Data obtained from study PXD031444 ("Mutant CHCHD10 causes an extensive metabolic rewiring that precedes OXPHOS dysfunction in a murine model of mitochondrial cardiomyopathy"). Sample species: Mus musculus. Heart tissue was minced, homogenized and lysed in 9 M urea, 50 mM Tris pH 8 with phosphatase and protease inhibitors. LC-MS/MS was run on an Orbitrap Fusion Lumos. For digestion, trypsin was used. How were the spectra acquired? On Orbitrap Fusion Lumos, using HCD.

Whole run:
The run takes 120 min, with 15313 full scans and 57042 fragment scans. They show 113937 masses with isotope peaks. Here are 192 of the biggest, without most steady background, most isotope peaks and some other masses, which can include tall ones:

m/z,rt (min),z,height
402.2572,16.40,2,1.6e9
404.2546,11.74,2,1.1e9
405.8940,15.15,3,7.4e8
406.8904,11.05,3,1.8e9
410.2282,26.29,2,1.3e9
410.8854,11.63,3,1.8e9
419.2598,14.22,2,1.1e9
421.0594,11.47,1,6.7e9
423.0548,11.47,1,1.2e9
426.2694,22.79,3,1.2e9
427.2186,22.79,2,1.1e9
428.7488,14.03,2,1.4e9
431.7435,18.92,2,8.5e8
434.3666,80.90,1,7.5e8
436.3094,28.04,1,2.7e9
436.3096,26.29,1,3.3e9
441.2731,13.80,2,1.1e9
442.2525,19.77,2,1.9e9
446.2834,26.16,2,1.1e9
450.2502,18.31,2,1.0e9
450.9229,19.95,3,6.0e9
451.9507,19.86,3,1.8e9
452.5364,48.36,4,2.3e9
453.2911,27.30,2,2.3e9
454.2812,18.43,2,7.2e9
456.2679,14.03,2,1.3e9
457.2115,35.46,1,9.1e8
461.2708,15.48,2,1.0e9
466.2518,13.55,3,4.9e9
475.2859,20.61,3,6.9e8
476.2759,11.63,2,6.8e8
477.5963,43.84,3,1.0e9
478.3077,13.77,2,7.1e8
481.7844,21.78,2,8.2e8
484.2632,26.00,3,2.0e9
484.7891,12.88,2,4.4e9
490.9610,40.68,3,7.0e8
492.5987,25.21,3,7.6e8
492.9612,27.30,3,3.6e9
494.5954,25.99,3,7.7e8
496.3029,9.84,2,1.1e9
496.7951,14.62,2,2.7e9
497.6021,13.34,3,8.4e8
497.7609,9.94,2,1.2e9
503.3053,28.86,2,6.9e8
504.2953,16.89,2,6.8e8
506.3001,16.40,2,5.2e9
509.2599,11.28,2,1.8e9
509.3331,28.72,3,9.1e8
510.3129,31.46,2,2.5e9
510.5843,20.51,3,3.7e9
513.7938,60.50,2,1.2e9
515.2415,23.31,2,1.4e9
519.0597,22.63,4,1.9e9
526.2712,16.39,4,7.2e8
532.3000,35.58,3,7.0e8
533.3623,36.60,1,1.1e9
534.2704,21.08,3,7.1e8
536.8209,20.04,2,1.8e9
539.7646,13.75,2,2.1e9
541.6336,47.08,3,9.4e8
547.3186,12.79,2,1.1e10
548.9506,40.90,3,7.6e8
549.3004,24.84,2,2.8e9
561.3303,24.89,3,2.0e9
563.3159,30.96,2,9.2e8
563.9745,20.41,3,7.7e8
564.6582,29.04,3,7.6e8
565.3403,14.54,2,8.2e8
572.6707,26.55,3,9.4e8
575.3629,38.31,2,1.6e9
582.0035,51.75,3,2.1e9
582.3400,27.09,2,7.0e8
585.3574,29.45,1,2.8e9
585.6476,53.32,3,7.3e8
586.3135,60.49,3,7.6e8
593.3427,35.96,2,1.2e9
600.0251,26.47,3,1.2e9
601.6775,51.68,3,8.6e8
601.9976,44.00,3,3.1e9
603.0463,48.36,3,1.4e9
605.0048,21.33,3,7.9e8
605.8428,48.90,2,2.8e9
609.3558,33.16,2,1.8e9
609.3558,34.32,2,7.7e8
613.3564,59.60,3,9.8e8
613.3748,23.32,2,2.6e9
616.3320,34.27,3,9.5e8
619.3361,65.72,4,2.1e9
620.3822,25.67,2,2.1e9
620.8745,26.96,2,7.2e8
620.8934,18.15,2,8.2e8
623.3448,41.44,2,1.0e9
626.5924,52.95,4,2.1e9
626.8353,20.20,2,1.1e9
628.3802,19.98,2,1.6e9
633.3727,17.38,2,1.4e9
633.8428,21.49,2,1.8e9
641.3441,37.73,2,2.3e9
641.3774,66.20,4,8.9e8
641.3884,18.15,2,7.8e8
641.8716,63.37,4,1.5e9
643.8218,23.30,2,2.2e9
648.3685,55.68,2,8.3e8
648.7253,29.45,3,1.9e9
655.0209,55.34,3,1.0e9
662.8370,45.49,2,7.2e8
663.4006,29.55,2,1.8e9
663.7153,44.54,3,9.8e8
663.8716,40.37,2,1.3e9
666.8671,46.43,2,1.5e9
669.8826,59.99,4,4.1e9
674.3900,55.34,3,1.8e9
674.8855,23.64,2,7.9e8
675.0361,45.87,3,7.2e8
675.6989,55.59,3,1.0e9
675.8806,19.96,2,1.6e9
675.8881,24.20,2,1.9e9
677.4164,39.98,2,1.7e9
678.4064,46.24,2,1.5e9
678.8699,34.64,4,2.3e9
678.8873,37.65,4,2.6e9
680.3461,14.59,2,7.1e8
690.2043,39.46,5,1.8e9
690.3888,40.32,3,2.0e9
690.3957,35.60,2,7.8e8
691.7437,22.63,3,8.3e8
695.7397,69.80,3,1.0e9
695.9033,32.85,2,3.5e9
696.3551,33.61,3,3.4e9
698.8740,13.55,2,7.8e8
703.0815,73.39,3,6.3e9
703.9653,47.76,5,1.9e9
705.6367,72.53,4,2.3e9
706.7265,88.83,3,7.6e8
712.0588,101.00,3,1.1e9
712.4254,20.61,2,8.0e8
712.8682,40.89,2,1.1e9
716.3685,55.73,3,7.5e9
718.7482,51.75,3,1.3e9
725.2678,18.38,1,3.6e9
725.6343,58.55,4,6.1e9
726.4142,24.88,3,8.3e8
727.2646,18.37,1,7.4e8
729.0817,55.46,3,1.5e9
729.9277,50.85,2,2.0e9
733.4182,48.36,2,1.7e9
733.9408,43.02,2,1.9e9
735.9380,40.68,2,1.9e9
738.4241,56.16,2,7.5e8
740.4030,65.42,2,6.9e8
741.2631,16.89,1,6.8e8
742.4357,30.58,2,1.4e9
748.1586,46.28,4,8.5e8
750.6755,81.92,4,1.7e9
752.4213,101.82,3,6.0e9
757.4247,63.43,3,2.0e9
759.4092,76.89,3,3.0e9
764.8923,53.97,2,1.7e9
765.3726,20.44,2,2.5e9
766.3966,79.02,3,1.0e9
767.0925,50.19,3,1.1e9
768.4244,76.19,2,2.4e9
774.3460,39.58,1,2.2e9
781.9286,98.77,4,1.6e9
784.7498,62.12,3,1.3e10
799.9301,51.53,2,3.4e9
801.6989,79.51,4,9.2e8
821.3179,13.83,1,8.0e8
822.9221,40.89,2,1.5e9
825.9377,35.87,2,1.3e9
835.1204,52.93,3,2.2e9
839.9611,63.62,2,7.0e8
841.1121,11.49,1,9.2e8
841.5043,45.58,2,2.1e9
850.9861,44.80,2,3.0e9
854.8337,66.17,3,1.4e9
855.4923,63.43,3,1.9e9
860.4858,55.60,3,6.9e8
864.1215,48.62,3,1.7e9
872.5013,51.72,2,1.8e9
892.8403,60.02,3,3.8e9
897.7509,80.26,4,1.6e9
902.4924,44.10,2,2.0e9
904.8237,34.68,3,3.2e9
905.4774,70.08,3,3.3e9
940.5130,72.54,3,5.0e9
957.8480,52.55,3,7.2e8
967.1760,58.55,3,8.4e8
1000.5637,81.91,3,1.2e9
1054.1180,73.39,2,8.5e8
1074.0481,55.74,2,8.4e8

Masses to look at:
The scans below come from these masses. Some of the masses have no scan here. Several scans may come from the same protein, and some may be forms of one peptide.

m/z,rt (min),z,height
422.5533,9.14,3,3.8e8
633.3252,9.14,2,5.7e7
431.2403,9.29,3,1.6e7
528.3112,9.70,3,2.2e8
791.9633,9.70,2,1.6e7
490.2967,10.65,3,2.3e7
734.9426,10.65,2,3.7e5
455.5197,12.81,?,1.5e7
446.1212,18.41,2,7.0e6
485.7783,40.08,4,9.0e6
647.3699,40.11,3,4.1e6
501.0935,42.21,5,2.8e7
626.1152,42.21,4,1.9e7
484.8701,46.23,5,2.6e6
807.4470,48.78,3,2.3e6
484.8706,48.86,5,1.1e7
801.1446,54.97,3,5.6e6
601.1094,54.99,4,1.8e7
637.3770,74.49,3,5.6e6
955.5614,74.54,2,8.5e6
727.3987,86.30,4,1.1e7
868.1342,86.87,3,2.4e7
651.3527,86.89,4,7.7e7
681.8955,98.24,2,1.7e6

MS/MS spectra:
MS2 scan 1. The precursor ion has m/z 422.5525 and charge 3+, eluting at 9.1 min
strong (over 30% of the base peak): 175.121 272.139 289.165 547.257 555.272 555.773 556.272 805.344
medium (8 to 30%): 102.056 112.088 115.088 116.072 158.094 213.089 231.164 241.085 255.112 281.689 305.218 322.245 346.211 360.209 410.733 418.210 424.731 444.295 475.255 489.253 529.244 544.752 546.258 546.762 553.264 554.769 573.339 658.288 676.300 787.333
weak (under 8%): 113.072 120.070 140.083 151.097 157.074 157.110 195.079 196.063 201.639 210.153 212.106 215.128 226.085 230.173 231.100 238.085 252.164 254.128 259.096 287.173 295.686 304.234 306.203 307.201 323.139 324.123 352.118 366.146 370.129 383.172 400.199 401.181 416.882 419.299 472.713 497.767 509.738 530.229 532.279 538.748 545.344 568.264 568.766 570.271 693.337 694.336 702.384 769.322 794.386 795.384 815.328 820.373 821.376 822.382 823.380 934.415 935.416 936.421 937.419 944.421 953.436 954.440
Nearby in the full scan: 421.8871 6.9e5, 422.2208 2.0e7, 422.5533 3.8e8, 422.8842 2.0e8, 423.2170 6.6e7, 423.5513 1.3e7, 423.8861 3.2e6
Best match: [TMTpro]-REEEENR [firm, 99%]
Source protein: Troponin T, cardiac muscle (Tnnt2, P50752) (or a close relative)
Ions assigned:
102.056 → imm(E)
112.088 → imm(R-17)
157.110 → y1-18
158.094 → y1-17
175.121 → y1
231.100 → internal-EE-28
231.164 → b1^2
241.085 → internal-EE-18
259.096 → internal-EE
272.139 → y2-17
287.173 → b2-17^2
289.165 → y2
295.686 → b2^2
305.218 → cleaved tag
360.209 → b3^2
400.199 → y3-18
401.181 → y3-17
416.882 → parent-17^3
418.210 → y3
424.731 → b4^2
489.253 → b5^2
529.244 → y4-18
530.229 → y4-17
547.257 → y4
573.339 → b2-17
658.288 → y5-18
676.300 → y5
702.384 → b3-17
787.333 → y6-18
805.344 → y6

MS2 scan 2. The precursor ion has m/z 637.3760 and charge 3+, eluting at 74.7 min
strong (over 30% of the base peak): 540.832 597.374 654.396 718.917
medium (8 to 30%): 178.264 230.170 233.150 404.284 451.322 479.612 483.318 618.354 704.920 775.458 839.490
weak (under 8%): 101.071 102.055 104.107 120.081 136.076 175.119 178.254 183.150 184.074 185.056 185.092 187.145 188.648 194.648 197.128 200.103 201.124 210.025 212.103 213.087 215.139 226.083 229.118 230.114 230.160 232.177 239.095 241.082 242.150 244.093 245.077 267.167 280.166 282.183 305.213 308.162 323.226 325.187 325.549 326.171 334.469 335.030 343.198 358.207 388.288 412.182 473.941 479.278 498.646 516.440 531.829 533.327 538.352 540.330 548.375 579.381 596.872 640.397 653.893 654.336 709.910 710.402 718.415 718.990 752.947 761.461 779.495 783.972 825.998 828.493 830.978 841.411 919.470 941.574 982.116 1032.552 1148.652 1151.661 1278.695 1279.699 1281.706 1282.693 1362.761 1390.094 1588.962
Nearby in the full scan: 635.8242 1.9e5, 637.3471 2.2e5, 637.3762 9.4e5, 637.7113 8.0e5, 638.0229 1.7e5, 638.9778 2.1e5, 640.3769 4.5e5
Best match: [TMTpro]-VEK[TMTpro]DLNELQTL [firm, 99%]
Source protein: Troponin T, cardiac muscle (Tnnt2, P50752)
Ions assigned:
101.071 → imm(Q)
102.055 → imm(E)
201.124 → internal-DL-28
212.103 → internal-QT-18
215.139 → y2-18
226.083 → internal-NE-18
229.118 → internal-DL
230.114 → internal-QT
233.150 → y2
242.150 → internal-LQ
244.093 → internal-NE
305.213 → cleaved tag
343.198 → y3-18
404.284 → b1
483.318 → b3^2
531.829 → b4-18^2
533.327 → b2
540.832 → b4^2
597.374 → b5^2
654.396 → b6^2
709.910 → b7-18^2
710.402 → b7-17^2
718.917 → b7^2
775.458 → b8^2
830.978 → b9-17^2
839.490 → b9^2

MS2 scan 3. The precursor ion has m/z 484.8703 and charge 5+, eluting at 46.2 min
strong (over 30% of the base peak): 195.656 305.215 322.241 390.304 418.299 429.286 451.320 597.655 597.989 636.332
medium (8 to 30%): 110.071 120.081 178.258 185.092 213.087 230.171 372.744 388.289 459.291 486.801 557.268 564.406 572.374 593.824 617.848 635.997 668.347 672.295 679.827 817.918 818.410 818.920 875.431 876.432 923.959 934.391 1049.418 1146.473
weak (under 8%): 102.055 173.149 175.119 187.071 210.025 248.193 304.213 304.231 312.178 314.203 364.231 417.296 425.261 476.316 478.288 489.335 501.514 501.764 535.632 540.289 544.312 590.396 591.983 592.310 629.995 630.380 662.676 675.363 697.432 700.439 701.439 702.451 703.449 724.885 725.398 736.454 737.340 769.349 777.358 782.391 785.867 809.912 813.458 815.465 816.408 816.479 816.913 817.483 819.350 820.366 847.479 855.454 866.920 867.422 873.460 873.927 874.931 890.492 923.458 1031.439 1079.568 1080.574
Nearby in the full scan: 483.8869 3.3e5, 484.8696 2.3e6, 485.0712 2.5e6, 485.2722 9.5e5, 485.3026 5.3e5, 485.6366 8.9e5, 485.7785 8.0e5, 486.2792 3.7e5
Best match: [TMTpro]-IPDGERVDFDDIHRK[TMTpro] [firm, 99%]
Source protein: Troponin T, cardiac muscle (Tnnt2, P50752)
Ions assigned:
102.055 → imm(E)
110.071 → imm(H)
120.081 → imm(F)
304.213 → y2^2
305.215 → cleaved tag
364.231 → y3-17^2
372.744 → y3^2
390.304 → a1
418.299 → b1
429.286 → y4^2
451.320 → y1
478.288 → y5-17^2
486.801 → y5^2
535.632 → y10^3
544.312 → y6^2
590.396 → y2-17
593.824 → b8^2
597.655 → y12^3
597.989 → y12^3 iso1
617.848 → y7^2
630.380 → b3
635.997 → y13^3
636.332 → y13^3 iso1
668.347 → y14^3
675.363 → y8^2
782.391 → b11^2

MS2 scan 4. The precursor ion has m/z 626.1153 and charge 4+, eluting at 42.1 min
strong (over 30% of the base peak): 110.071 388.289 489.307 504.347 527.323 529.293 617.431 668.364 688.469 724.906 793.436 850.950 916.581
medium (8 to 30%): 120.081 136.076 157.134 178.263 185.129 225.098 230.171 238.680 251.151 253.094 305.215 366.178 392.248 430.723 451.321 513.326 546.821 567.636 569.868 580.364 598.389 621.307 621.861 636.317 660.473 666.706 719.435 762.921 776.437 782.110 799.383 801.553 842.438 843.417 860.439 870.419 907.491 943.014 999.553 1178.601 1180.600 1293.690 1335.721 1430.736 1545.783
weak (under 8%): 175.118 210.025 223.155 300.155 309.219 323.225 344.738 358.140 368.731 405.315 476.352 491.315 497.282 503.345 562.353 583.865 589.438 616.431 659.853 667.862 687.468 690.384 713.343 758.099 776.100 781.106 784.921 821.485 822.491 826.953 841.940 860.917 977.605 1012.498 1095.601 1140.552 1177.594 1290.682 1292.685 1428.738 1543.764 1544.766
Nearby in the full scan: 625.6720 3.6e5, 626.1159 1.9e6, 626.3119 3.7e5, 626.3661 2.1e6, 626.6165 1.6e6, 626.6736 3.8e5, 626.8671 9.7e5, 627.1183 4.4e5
Best match: K[TMTpro]ALAIDHLNEDQLREK[TMTpro] [firm, 99%]
Source protein: Troponin T, cardiac muscle (Tnnt2, P50752)
Ions assigned:
110.071 → imm(H)
157.134 → internal-AL-28
185.129 → internal-AL
223.155 → internal-HL-28
225.098 → internal-DH-28
251.151 → internal-HL
253.094 → internal-DH
300.155 → internal-AID
305.215 → cleaved tag
309.219 → b3^2
344.738 → b4^2
366.178 → internal-IDH
405.315 → a1
451.321 → y1
476.352 → a2
489.307 → y5^2
504.347 → b2
527.323 → b7^2
529.293 → y10^3
546.821 → y6^2
562.353 → y2-18
567.636 → y11^3
580.364 → y2
583.865 → b8^2
589.438 → a3
617.431 → b3
621.861 → parent-17^4
659.853 → y8-17^2
660.473 → a4
666.706 → y14^3
668.364 → y8^2
688.469 → b4
690.384 → y15^3
719.435 → y3-17
724.906 → y9^2
762.921 → b11^2
784.921 → y10-17^2
793.436 → y10^2
801.553 → b5
826.953 → b12^2
841.940 → y11-18^2
842.438 → y11-17^2
850.950 → y11^2
907.491 → y12^2
916.581 → b6
943.014 → y13^2
977.605 → y5
999.553 → y14^2
1335.721 → y8

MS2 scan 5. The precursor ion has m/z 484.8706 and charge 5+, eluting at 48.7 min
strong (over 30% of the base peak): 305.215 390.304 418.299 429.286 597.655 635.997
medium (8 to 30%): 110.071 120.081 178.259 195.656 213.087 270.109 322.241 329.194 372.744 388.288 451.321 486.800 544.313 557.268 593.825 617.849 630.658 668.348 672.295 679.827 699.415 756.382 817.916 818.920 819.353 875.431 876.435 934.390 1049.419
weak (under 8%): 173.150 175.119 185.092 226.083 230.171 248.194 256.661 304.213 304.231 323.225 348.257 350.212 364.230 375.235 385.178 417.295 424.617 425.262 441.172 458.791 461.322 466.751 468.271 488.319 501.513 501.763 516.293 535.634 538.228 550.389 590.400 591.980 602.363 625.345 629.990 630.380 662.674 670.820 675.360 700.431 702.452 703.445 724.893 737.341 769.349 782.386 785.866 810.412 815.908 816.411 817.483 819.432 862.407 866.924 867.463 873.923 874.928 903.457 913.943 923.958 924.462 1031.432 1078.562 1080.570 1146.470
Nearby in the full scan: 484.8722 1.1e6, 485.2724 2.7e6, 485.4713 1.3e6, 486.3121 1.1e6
The same precursor as scan 3, but 3 min later. Shared peaks include scan 3's y5^2, y6^2, y7^2, y8^2, y10^3, y12^3, y13^3 and y14^3.
Best match: [TMTpro]-IPDGERVDFDDIHRK[TMTpro] [firm, 99%]
Source protein: Troponin T, cardiac muscle (Tnnt2, P50752)
Ions assigned:
110.071 → imm(H)
120.081 → imm(F)
185.092 → internal-PD-28
213.087 → internal-PD
270.109 → internal-PDG
304.213 → y2^2
305.215 → cleaved tag
364.230 → y3-17^2
372.744 → y3^2
390.304 → a1
418.299 → b1
429.286 → y4^2
451.321 → y1
486.800 → y5^2
535.634 → y10^3
544.313 → y6^2
590.400 → y2-17
593.825 → b8^2
597.655 → y12^3
617.849 → y7^2
630.380 → b3
635.997 → y13^3
668.348 → y14^3
675.360 → y8^2
724.893 → y9^2
782.386 → b11^2
867.463 → y11^2

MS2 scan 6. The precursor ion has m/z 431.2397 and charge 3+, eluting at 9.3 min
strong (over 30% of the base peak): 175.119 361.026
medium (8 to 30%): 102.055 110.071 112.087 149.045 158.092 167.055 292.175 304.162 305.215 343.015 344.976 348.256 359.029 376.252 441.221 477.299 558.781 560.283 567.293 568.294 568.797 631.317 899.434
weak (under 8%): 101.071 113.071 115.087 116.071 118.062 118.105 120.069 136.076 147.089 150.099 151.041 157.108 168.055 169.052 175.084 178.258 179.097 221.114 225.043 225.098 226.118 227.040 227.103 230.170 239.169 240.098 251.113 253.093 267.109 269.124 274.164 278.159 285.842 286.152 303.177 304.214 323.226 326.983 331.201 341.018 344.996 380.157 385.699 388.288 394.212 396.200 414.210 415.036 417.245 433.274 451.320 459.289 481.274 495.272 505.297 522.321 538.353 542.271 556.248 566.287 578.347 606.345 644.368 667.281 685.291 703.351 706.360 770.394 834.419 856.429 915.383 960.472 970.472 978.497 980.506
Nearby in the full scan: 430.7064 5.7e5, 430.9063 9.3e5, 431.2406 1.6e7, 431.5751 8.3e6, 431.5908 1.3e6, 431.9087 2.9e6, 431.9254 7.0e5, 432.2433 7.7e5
Best match: [TMTpro]-AERAEQQR [good, 90%]
Source protein: Troponin T, cardiac muscle (Tnnt2, P50752) (or a close relative)
Ions assigned:
101.071 → imm(Q)
102.055 → imm(E)
112.087 → imm(R-17)
157.108 → y1-18
158.092 → y1-17
175.119 → y1
286.152 → y2-17
303.177 → y2
305.215 → cleaved tag
331.201 → b3^2
348.256 → a1
376.252 → b1
385.699 → y6-17^2
394.212 → y6^2
414.210 → y3-17
477.299 → a2
495.272 → b6^2
505.297 → b2
542.271 → y4-18
560.283 → y4
631.317 → y5
644.368 → b3-17
770.394 → y6-17
899.434 → y7-17

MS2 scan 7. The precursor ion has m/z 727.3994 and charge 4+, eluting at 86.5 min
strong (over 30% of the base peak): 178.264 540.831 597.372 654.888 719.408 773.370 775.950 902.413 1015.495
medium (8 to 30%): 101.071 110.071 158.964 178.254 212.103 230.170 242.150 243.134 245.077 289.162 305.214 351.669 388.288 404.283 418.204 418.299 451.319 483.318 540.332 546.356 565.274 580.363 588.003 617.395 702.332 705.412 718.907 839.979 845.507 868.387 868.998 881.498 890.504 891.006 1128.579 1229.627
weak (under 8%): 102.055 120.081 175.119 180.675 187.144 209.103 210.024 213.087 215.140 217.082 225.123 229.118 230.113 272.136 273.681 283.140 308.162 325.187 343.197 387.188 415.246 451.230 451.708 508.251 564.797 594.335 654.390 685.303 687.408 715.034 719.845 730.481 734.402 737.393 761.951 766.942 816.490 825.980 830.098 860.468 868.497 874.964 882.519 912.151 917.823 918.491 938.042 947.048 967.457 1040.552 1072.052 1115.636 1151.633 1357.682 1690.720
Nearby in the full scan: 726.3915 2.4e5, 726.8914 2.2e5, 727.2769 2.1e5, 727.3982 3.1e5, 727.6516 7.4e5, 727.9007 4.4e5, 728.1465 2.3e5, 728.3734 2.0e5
Against scan 2, this peptide measures about 996.46 Da heavier. Recurring here: scan 2's b1, b3^2, b4^2, b5^2 and b6^2. Shifted by that mass: scan 2's y2 to 1229.627 (y10 here).
Best match: [TMTpro]-VEK[TMTpro]DLNELQTLIEAHFENR [good, 90%]
Source protein: Troponin T, cardiac muscle (Tnnt2, P50752)
Ions assigned:
101.071 → imm(Q)
102.055 → imm(E)
110.071 → imm(H)
120.081 → imm(F)
175.119 → y1
187.144 → internal-TL-28
209.103 → internal-AH
212.103 → internal-QT-18
215.140 → internal-TL
225.123 → internal-EL-18
229.118 → internal-DL
230.113 → internal-QT
242.150 → internal-LQ
243.134 → internal-EL
272.136 → y2-17
283.140 → y4^2
289.162 → y2
305.214 → cleaved tag
325.187 → internal-LQT-18
343.197 → internal-LQT
351.669 → y5^2
387.188 → y6^2
404.283 → b1
418.204 → y3
451.230 → internal-IEAH
451.708 → y7^2
483.318 → b3^2
508.251 → y8^2
540.831 → b4^2
564.797 → y9^2
565.274 → y4
597.372 → b5^2
654.390 → b6^2
685.303 → y5-17
702.332 → y5
766.942 → b8-17^2
773.370 → y6
881.498 → b10-17^2
902.413 → y7
938.042 → b11-17^2
1015.495 → y8
1128.579 → y9
1229.627 → y10
1357.682 → y11

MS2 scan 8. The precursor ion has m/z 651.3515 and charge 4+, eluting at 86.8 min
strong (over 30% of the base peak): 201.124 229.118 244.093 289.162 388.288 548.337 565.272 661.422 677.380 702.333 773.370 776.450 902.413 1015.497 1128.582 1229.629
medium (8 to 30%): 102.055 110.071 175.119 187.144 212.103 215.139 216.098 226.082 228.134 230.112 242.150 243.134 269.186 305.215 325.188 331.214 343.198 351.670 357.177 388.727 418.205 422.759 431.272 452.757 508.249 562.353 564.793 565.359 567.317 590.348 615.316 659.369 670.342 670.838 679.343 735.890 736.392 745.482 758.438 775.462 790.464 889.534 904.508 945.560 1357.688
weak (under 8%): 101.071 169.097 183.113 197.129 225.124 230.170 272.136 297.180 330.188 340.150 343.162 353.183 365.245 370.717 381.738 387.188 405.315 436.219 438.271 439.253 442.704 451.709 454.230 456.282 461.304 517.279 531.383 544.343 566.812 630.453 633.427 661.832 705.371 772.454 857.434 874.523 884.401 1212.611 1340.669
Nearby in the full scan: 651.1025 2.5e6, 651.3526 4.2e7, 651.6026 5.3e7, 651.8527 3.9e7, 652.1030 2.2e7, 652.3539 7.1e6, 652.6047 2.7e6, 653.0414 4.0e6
Against scan 7, the neutral mass is about 304.19 Da lighter. Recurring here: that scan's y7, y7^2, y8, y8^2, y9, y9^2, y10 and y11. Shifted by that mass, divided by the ion's charge: that scan's b3^2 to 331.214, b4^2 to 388.727.
Best match: VEK[TMTpro]DLNELQTLIEAHFENR [firm, 99%]
Source protein: Troponin T, cardiac muscle (Tnnt2, P50752)
Ions assigned:
101.071 → imm(Q)
102.055 → imm(E)
110.071 → imm(H)
175.119 → y1
187.144 → internal-TL-28
197.129 → internal-TL-18
201.124 → a2
212.103 → internal-QT-18
215.139 → internal-TL
216.098 → internal-NE-28
225.124 → internal-EL-18
226.082 → internal-NE-18
228.134 → internal-LN
229.118 → b2
230.112 → internal-QT
242.150 → internal-LQ
243.134 → internal-EL
244.093 → internal-NE
272.136 → y2-17
289.162 → y2
305.215 → cleaved tag
325.188 → internal-LQT-18
331.214 → b3^2
343.162 → internal-DLN
343.198 → internal-LQT
351.670 → y5^2
357.177 → internal-LNE
387.188 → y6^2
388.727 → b4^2
418.205 → y3
442.704 → y7-18^2
451.709 → y7^2
456.282 → internal-LQTL
508.249 → y8^2
544.343 → internal-EK[TMTpro]-18
548.337 → internal-K[TMTpro]D
562.353 → internal-EK[TMTpro]
564.793 → y9^2
565.272 → y4
566.812 → b7^2
567.317 → b7^2 iso1
615.316 → y10^2
633.427 → a3
659.369 → internal-EK[TMTpro]D-18
661.422 → b3
670.342 → y11-18^2
670.838 → y11-17^2
677.380 → internal-EK[TMTpro]D
679.343 → y11^2
702.333 → y5
735.890 → y12^2
736.392 → y12^2 iso1
758.438 → b4-18
773.370 → y6
775.462 → internal-K[TMTpro]DLN
776.450 → b4
790.464 → internal-EK[TMTpro]DL
857.434 → y14^2
884.401 → y7-18
889.534 → b5
902.413 → y7
1015.497 → y8
1128.582 → y9
1212.611 → y10-17
1229.629 → y10
1340.669 → y11-17
1357.688 → y11

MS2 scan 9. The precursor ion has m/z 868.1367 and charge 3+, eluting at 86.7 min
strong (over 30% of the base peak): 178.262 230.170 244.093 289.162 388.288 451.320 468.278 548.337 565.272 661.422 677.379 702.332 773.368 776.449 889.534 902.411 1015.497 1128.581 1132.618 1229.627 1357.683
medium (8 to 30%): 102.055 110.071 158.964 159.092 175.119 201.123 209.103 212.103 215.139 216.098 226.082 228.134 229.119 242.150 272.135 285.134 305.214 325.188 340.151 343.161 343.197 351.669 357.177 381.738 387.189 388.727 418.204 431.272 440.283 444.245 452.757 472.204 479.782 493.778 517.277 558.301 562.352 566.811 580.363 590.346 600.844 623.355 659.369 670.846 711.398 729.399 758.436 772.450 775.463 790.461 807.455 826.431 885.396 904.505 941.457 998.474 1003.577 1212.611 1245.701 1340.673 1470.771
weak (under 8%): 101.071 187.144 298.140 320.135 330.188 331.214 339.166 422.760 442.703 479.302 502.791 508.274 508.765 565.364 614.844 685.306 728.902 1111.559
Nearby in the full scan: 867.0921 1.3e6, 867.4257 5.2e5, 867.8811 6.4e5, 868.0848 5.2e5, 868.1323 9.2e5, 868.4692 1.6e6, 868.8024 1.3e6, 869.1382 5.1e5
The same neutral mass as scan 8, in a different charge state and at about the same time. Shared peaks include scan 8's y5^2, y6, y6^2, y7, y8, y9, y10 and y11.
Best match: VEK[TMTpro]DLNELQTLIEAHFENR [firm, 99%]
Source protein: Troponin T, cardiac muscle (Tnnt2, P50752)
Ions assigned:
101.071 → imm(Q)
102.055 → imm(E)
110.071 → imm(H)
175.119 → y1
187.144 → internal-TL-28
201.123 → a2
209.103 → internal-AH
215.139 → internal-TL
216.098 → internal-NE-28
226.082 → internal-NE-18
228.134 → internal-LN
229.119 → b2
242.150 → internal-LQ
244.093 → internal-NE
272.135 → y2-17
285.134 → internal-HF
289.162 → y2
305.214 → cleaved tag
325.188 → internal-LQT-18
331.214 → b3^2
339.166 → internal-LNE-18
343.161 → internal-DLN
343.197 → internal-LQT
351.669 → y5^2
357.177 → internal-LNE
387.189 → y6^2
388.727 → b4^2
418.204 → y3
442.703 → y7-18^2
472.204 → internal-DLNE
493.778 → b6-17^2
548.337 → internal-K[TMTpro]D
558.301 → b7-17^2
562.352 → internal-EK[TMTpro]
565.272 → y4
566.811 → b7^2
614.844 → b8-17^2
623.355 → b8^2
659.369 → internal-EK[TMTpro]D-18
661.422 → b3
677.379 → internal-EK[TMTpro]D
685.306 → y5-17
702.332 → y5
728.902 → b10-18^2
729.399 → b10-17^2
758.436 → b4-18
773.368 → y6
775.463 → internal-K[TMTpro]DLN
776.449 → b4
790.461 → internal-EK[TMTpro]DL
889.534 → b5
902.411 → y7
998.474 → y8-17
1003.577 → b6
1015.497 → y8
1111.559 → y9-17
1128.581 → y9
1132.618 → b7
1212.611 → y10-17
1229.627 → y10
1245.701 → b8
1357.683 → y11
1470.771 → y12

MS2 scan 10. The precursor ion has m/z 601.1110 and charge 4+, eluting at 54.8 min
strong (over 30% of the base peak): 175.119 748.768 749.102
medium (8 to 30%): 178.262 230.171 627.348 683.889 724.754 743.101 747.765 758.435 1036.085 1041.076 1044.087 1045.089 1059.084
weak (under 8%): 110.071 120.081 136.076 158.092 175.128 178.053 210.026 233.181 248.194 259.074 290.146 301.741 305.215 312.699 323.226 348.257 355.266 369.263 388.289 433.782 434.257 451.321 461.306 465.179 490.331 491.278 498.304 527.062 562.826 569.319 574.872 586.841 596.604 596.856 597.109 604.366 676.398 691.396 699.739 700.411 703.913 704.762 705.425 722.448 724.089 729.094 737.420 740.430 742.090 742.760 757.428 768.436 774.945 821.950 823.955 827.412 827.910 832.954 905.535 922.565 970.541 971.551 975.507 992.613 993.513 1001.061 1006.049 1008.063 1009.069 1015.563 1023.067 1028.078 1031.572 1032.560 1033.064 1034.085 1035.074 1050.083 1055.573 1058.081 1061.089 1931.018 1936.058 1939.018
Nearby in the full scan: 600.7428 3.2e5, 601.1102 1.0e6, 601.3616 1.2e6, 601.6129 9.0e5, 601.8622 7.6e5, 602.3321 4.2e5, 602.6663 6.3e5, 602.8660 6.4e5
Best match: [TMTpro]-K[TMTpro]EEEELISLK[TMTpro]DR [firm, 99%]
Source protein: Troponin T, cardiac muscle (Tnnt2, P50752)
Ions assigned:
158.092 → y1-17
175.119 → y1
290.146 → y2
305.215 → cleaved tag
369.263 → b1^2
433.782 → b2^2
498.304 → b3^2
562.826 → b4^2
574.872 → y7^2
596.604 → parent-18^4
596.856 → parent-17^4
597.109 → parent-17^4 iso1
627.348 → b5^2
683.889 → b6^2
703.913 → y9^2
704.762 → b10^3
705.425 → y3-17
722.448 → y3
740.430 → b7^2
743.101 → b11^3
768.436 → y10^2
774.945 → b8-18^2
823.955 → y11-18^2
832.954 → y11^2
905.535 → y5-17
922.565 → y5

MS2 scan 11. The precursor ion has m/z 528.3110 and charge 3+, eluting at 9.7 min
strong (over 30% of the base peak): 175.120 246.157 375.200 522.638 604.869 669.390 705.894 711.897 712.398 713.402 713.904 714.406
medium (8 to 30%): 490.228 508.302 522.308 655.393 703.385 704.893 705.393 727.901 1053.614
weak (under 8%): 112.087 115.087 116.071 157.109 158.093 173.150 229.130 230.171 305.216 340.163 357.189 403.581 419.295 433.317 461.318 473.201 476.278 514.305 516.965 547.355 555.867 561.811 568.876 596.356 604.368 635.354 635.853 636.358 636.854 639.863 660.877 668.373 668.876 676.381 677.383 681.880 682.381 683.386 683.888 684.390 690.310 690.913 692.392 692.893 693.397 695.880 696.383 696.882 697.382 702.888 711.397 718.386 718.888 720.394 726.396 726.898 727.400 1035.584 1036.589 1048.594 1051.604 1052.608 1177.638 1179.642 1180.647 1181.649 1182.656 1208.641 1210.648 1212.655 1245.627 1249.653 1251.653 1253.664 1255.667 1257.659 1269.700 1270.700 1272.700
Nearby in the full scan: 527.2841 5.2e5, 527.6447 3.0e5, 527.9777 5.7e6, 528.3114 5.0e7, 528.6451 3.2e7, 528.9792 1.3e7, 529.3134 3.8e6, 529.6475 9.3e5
Best match: [TMTpro]-RK[TMTpro]AEDEAR [firm, 99%]
Source protein: Troponin T, cardiac muscle (Tnnt2, P50752)
Ions assigned:
112.087 → imm(R-17)
157.109 → y1-18
158.093 → y1-17
175.120 → y1
229.130 → y2-17
246.157 → y2
305.216 → cleaved tag
357.189 → y3-18
375.200 → y3
461.318 → b1
473.201 → y4-17
490.228 → y4
522.308 → parent-18^3
522.638 → parent-17^3
547.355 → b4^2
561.811 → y7^2
596.356 → b5-17^2
604.869 → b5^2
660.877 → b6-17^2
669.390 → b6^2
690.310 → y6

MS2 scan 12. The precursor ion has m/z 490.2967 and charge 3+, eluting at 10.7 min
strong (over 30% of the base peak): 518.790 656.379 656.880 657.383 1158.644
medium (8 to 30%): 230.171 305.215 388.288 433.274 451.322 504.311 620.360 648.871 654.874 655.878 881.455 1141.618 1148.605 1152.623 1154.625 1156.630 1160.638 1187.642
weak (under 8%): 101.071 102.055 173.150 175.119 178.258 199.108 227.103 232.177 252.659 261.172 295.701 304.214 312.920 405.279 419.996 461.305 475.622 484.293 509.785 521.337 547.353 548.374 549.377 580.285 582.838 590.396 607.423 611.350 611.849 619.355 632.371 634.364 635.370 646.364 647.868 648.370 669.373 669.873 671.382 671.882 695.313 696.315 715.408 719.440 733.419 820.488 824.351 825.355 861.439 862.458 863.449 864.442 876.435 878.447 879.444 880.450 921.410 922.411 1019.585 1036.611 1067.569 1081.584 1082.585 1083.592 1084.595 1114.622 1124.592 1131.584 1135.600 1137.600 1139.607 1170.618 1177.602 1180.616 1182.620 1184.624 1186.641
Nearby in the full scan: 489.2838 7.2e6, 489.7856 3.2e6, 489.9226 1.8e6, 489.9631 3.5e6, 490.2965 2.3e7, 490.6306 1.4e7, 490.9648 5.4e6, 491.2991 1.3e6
Best match: [TMTpro]-QAQTERK[TMTpro] [good, 90%]
Source protein: Troponin T, cardiac muscle (Tnnt2, P50752)
Ions assigned:
101.071 → imm(Q)
102.055 → imm(E)
295.701 → y2-17^2
304.214 → y2^2
305.215 → cleaved tag
405.279 → a1
433.274 → b1
451.322 → y1
484.293 → parent-18^3
504.311 → b2
509.785 → b6^2
590.396 → y2-17
607.423 → y2
632.371 → b3
715.408 → b4-18
719.440 → y3-17
733.419 → b4
820.488 → y4-17
862.458 → b5
1019.585 → y6-17
1036.611 → y6

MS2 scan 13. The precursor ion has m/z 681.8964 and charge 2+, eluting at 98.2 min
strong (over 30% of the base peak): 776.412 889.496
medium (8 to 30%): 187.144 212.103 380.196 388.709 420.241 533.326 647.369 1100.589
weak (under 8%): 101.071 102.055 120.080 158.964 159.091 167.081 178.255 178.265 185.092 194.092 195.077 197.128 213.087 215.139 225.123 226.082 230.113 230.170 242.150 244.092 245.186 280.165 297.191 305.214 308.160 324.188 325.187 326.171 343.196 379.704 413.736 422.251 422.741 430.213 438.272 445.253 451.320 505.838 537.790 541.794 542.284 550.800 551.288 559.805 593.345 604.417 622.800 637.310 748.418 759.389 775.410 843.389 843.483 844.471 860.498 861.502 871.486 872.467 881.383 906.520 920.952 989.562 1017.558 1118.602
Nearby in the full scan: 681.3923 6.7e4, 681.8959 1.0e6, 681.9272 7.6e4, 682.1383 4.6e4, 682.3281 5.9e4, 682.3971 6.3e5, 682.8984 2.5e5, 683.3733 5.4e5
Best match: [TMTpro]-DLNELQTLI [firm, 99%]
Source protein: Troponin T, cardiac muscle (Tnnt2, P50752)
Ions assigned:
101.071 → imm(Q)
102.055 → imm(E)
187.144 → internal-TL-28
197.128 → internal-TL-18
212.103 → internal-QT-18
215.139 → internal-TL
226.082 → internal-NE-18
230.113 → internal-QT
242.150 → internal-LQ
244.092 → internal-NE
245.186 → y2
305.214 → cleaved tag
325.187 → internal-LQT-18
343.196 → internal-LQT
420.241 → b1
533.326 → b2
647.369 → b3
748.418 → a4
759.389 → b4-17
776.412 → b4
861.502 → a5
871.486 → b5-18
872.467 → b5-17
889.496 → b5
989.562 → a6
1017.558 → b6
1100.589 → b7-18
1118.602 → b7

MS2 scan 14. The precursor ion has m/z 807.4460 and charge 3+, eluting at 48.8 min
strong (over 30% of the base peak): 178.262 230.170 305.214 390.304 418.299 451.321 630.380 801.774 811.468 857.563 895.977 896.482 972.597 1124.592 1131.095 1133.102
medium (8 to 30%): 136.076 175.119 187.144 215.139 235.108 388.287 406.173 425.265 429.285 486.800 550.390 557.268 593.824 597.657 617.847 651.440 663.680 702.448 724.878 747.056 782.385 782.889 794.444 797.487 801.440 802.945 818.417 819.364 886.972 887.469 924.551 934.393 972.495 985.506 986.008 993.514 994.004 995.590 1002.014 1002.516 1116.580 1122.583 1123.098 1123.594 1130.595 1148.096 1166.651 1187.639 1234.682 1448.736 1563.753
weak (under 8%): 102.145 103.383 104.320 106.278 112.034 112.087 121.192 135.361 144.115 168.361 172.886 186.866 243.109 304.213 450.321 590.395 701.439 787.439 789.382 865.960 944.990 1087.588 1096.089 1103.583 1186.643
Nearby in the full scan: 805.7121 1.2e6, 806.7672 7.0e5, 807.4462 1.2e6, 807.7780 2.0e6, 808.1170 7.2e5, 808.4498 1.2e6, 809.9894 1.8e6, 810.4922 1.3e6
Same neutral mass as scan 5, in a different charge state and at about the same time. Shared peaks include scan 5's b8^2, b11^2, y1, y2^2, y4^2, y5^2, y7^2 and y12^3.
Best match: [TMTpro]-IPDGERVDFDDIHRK[TMTpro] [firm, 99%]
Source protein: Troponin T, cardiac muscle (Tnnt2, P50752)
Ions assigned:
112.087 → imm(R-17)
304.213 → y2^2
305.214 → cleaved tag
390.304 → a1
418.299 → b1
429.285 → y4^2
451.321 → y1
486.800 → y5^2
590.395 → y2-17
593.824 → b8^2
597.657 → y12^3
617.847 → y7^2
630.380 → b3
724.878 → b10^2
782.385 → b11^2
782.889 → b11^2 iso1
801.440 → parent-18^3
801.774 → parent-17^3
802.945 → y10^2
857.563 → y4
886.972 → y12-18^2
887.469 → y12-17^2
895.977 → y12^2
896.482 → y12^2 iso1
972.597 → y5
985.506 → b14^2
986.008 → b14^2 iso1
993.514 → y14-17^2
1002.014 → y14^2
1002.516 → y14^2 iso1
1186.643 → b8
1187.639 → b8 iso1
1234.682 → y7
1448.736 → b10
1563.753 → b11

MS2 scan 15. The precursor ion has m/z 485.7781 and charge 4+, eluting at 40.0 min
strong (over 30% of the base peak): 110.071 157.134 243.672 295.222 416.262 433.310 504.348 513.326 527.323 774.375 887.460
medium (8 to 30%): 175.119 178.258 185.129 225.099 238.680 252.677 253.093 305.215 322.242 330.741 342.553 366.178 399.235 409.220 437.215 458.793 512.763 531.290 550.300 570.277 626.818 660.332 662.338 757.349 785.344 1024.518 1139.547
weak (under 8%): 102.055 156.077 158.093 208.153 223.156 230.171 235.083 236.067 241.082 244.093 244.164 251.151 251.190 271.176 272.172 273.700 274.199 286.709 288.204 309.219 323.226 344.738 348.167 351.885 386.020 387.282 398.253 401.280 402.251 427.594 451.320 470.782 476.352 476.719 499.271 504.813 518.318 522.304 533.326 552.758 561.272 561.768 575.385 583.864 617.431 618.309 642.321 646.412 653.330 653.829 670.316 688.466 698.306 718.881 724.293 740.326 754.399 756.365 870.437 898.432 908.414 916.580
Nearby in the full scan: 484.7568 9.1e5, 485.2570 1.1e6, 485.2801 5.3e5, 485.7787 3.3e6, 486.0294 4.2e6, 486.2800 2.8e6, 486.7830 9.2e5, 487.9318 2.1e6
Relative to scan 4, the neutral mass is about 561.35 Da lighter. The peaks in common include scan 4's b2, b3, b3^2, b4, b4^2, b6, b7^2 and b8^2. Moved by the same mass, divided by the ion's charge: that scan's y5 to 416.262 (y3 here), y8 to 774.375 (y6 here), y10^2 to 512.763 (y8^2 here), y11^2 to 570.277 (y9^2 here), y12^2 to 626.818 (y10^2 here).
Best match: [TMTpro]-KALAIDHLNEDQLR [good, 95%]
Source protein: Troponin T, cardiac muscle (Tnnt2, P50752)
Ions assigned:
102.055 → imm(E)
110.071 → imm(H)
157.134 → internal-AL-28
158.093 → y1-17
175.119 → y1
185.129 → internal-AL
223.156 → internal-HL-28
225.099 → internal-DH-28
243.672 → b2-18^2
244.093 → internal-NE
244.164 → b2-17^2
251.151 → internal-HL
252.677 → b2^2
253.093 → internal-DH
271.176 → y2-17
288.204 → y2
305.215 → cleaved tag
309.219 → b3^2
344.738 → b4^2
351.885 → b7^3
366.178 → internal-IDH
398.253 → y3-18
399.235 → y3-17
401.280 → b5^2
416.262 → y3
427.594 → b9^3
433.310 → b1
437.215 → internal-AIDH
458.793 → b6^2
476.352 → a2
504.348 → b2
512.763 → y8^2
518.318 → b7-18^2
527.323 → b7^2
531.290 → y4
561.272 → y9-18^2
561.768 → y9-17^2
570.277 → y9^2
583.864 → b8^2
617.431 → b3
618.309 → y10-17^2
626.818 → y10^2
642.321 → y5-18
653.330 → y11-18^2
653.829 → y11-17^2
660.332 → y5
662.338 → y11^2
688.466 → b4
718.881 → y12^2
754.399 → y13^2
756.365 → y6-18
757.349 → y6-17
774.375 → y6
870.437 → y7-17
887.460 → y7
916.580 → b6
1024.518 → y8
1139.547 → y9

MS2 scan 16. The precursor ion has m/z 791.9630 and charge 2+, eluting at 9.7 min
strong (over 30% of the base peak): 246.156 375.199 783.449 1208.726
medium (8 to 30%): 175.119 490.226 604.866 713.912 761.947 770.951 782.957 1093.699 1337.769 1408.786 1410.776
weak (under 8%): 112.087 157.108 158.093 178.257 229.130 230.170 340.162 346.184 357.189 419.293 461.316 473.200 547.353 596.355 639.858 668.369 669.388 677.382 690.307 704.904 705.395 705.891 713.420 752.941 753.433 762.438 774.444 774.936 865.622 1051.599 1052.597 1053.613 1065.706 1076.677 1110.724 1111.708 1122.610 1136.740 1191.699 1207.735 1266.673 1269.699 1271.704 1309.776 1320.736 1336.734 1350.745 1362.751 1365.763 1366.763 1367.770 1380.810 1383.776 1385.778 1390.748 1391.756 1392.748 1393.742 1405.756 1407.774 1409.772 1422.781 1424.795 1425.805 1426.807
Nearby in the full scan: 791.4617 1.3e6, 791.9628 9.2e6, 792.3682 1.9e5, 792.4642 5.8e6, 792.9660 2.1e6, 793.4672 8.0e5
Same neutral mass as scan 11, at another charge and at about the same time. The peaks in common include that scan's b4^2, b5^2, b6^2, y1, y2, y3, y4 and y6.
Best match: [TMTpro]-RK[TMTpro]AEDEAR [firm, 99%]
Source protein: Troponin T, cardiac muscle (Tnnt2, P50752)
Ions assigned:
112.087 → imm(R-17)
157.108 → y1-18
158.093 → y1-17
175.119 → y1
229.130 → y2-17
246.156 → y2
357.189 → y3-18
375.199 → y3
461.316 → b1
473.200 → y4-17
490.226 → y4
547.353 → b4^2
596.355 → b5-17^2
604.866 → b5^2
669.388 → b6^2
690.307 → y6
704.904 → b7^2
782.957 → parent-18^2
783.449 → parent-17^2
865.622 → a2
1065.706 → a4
1076.677 → b4-17
1093.699 → b4
1122.610 → y7
1191.699 → b5-17
1208.726 → b5
1309.776 → a6
1320.736 → b6-17
1337.769 → b6

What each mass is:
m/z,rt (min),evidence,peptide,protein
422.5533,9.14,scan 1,[TMTpro]-REEEENR,Tnnt2 (or a close relative)
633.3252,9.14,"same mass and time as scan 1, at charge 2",[TMTpro]-REEEENR,Tnnt2 (or a close relative)
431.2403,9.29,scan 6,[TMTpro]-AERAEQQR,Tnnt2 (or a close relative)
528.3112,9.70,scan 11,[TMTpro]-RK[TMTpro]AEDEAR,Tnnt2
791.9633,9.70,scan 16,[TMTpro]-RK[TMTpro]AEDEAR,Tnnt2
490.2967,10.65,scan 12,[TMTpro]-QAQTERK[TMTpro],Tnnt2
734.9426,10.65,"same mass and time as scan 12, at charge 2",[TMTpro]-QAQTERK[TMTpro],Tnnt2
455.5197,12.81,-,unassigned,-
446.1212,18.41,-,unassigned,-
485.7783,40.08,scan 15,[TMTpro]-KALAIDHLNEDQLR,Tnnt2
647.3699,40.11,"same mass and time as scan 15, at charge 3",[TMTpro]-KALAIDHLNEDQLR,Tnnt2
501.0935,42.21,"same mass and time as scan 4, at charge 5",K[TMTpro]ALAIDHLNEDQLREK[TMTpro],Tnnt2
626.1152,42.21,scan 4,K[TMTpro]ALAIDHLNEDQLREK[TMTpro],Tnnt2
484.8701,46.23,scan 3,[TMTpro]-IPDGERVDFDDIHRK[TMTpro],Tnnt2
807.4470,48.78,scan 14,[TMTpro]-IPDGERVDFDDIHRK[TMTpro],Tnnt2
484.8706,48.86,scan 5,[TMTpro]-IPDGERVDFDDIHRK[TMTpro],Tnnt2
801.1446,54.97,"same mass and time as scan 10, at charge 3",[TMTpro]-K[TMTpro]EEEELISLK[TMTpro]DR,Tnnt2
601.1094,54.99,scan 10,[TMTpro]-K[TMTpro]EEEELISLK[TMTpro]DR,Tnnt2
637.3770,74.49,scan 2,[TMTpro]-VEK[TMTpro]DLNELQTL,Tnnt2
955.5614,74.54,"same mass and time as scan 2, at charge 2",[TMTpro]-VEK[TMTpro]DLNELQTL,Tnnt2
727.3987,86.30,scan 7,[TMTpro]-VEK[TMTpro]DLNELQTLIEAHFENR,Tnnt2
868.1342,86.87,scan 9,VEK[TMTpro]DLNELQTLIEAHFENR,Tnnt2
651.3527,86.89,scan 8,VEK[TMTpro]DLNELQTLIEAHFENR,Tnnt2
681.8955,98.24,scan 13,[TMTpro]-DLNELQTLI,Tnnt2

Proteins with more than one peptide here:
- Scans 1, 2, 3, 4, 5, 6, 7, 8, 9, 10, 11, 12, 13, 14, 15 and 16: 11 peptides of Troponin T, cardiac muscle (Tnnt2, P50752). These scans cover residues 92-106, 108-126, 128-139, 145-152, 172-186, 204-210 and 230-245 of its 301 residues. 2 of the peptides could also come from a close relative.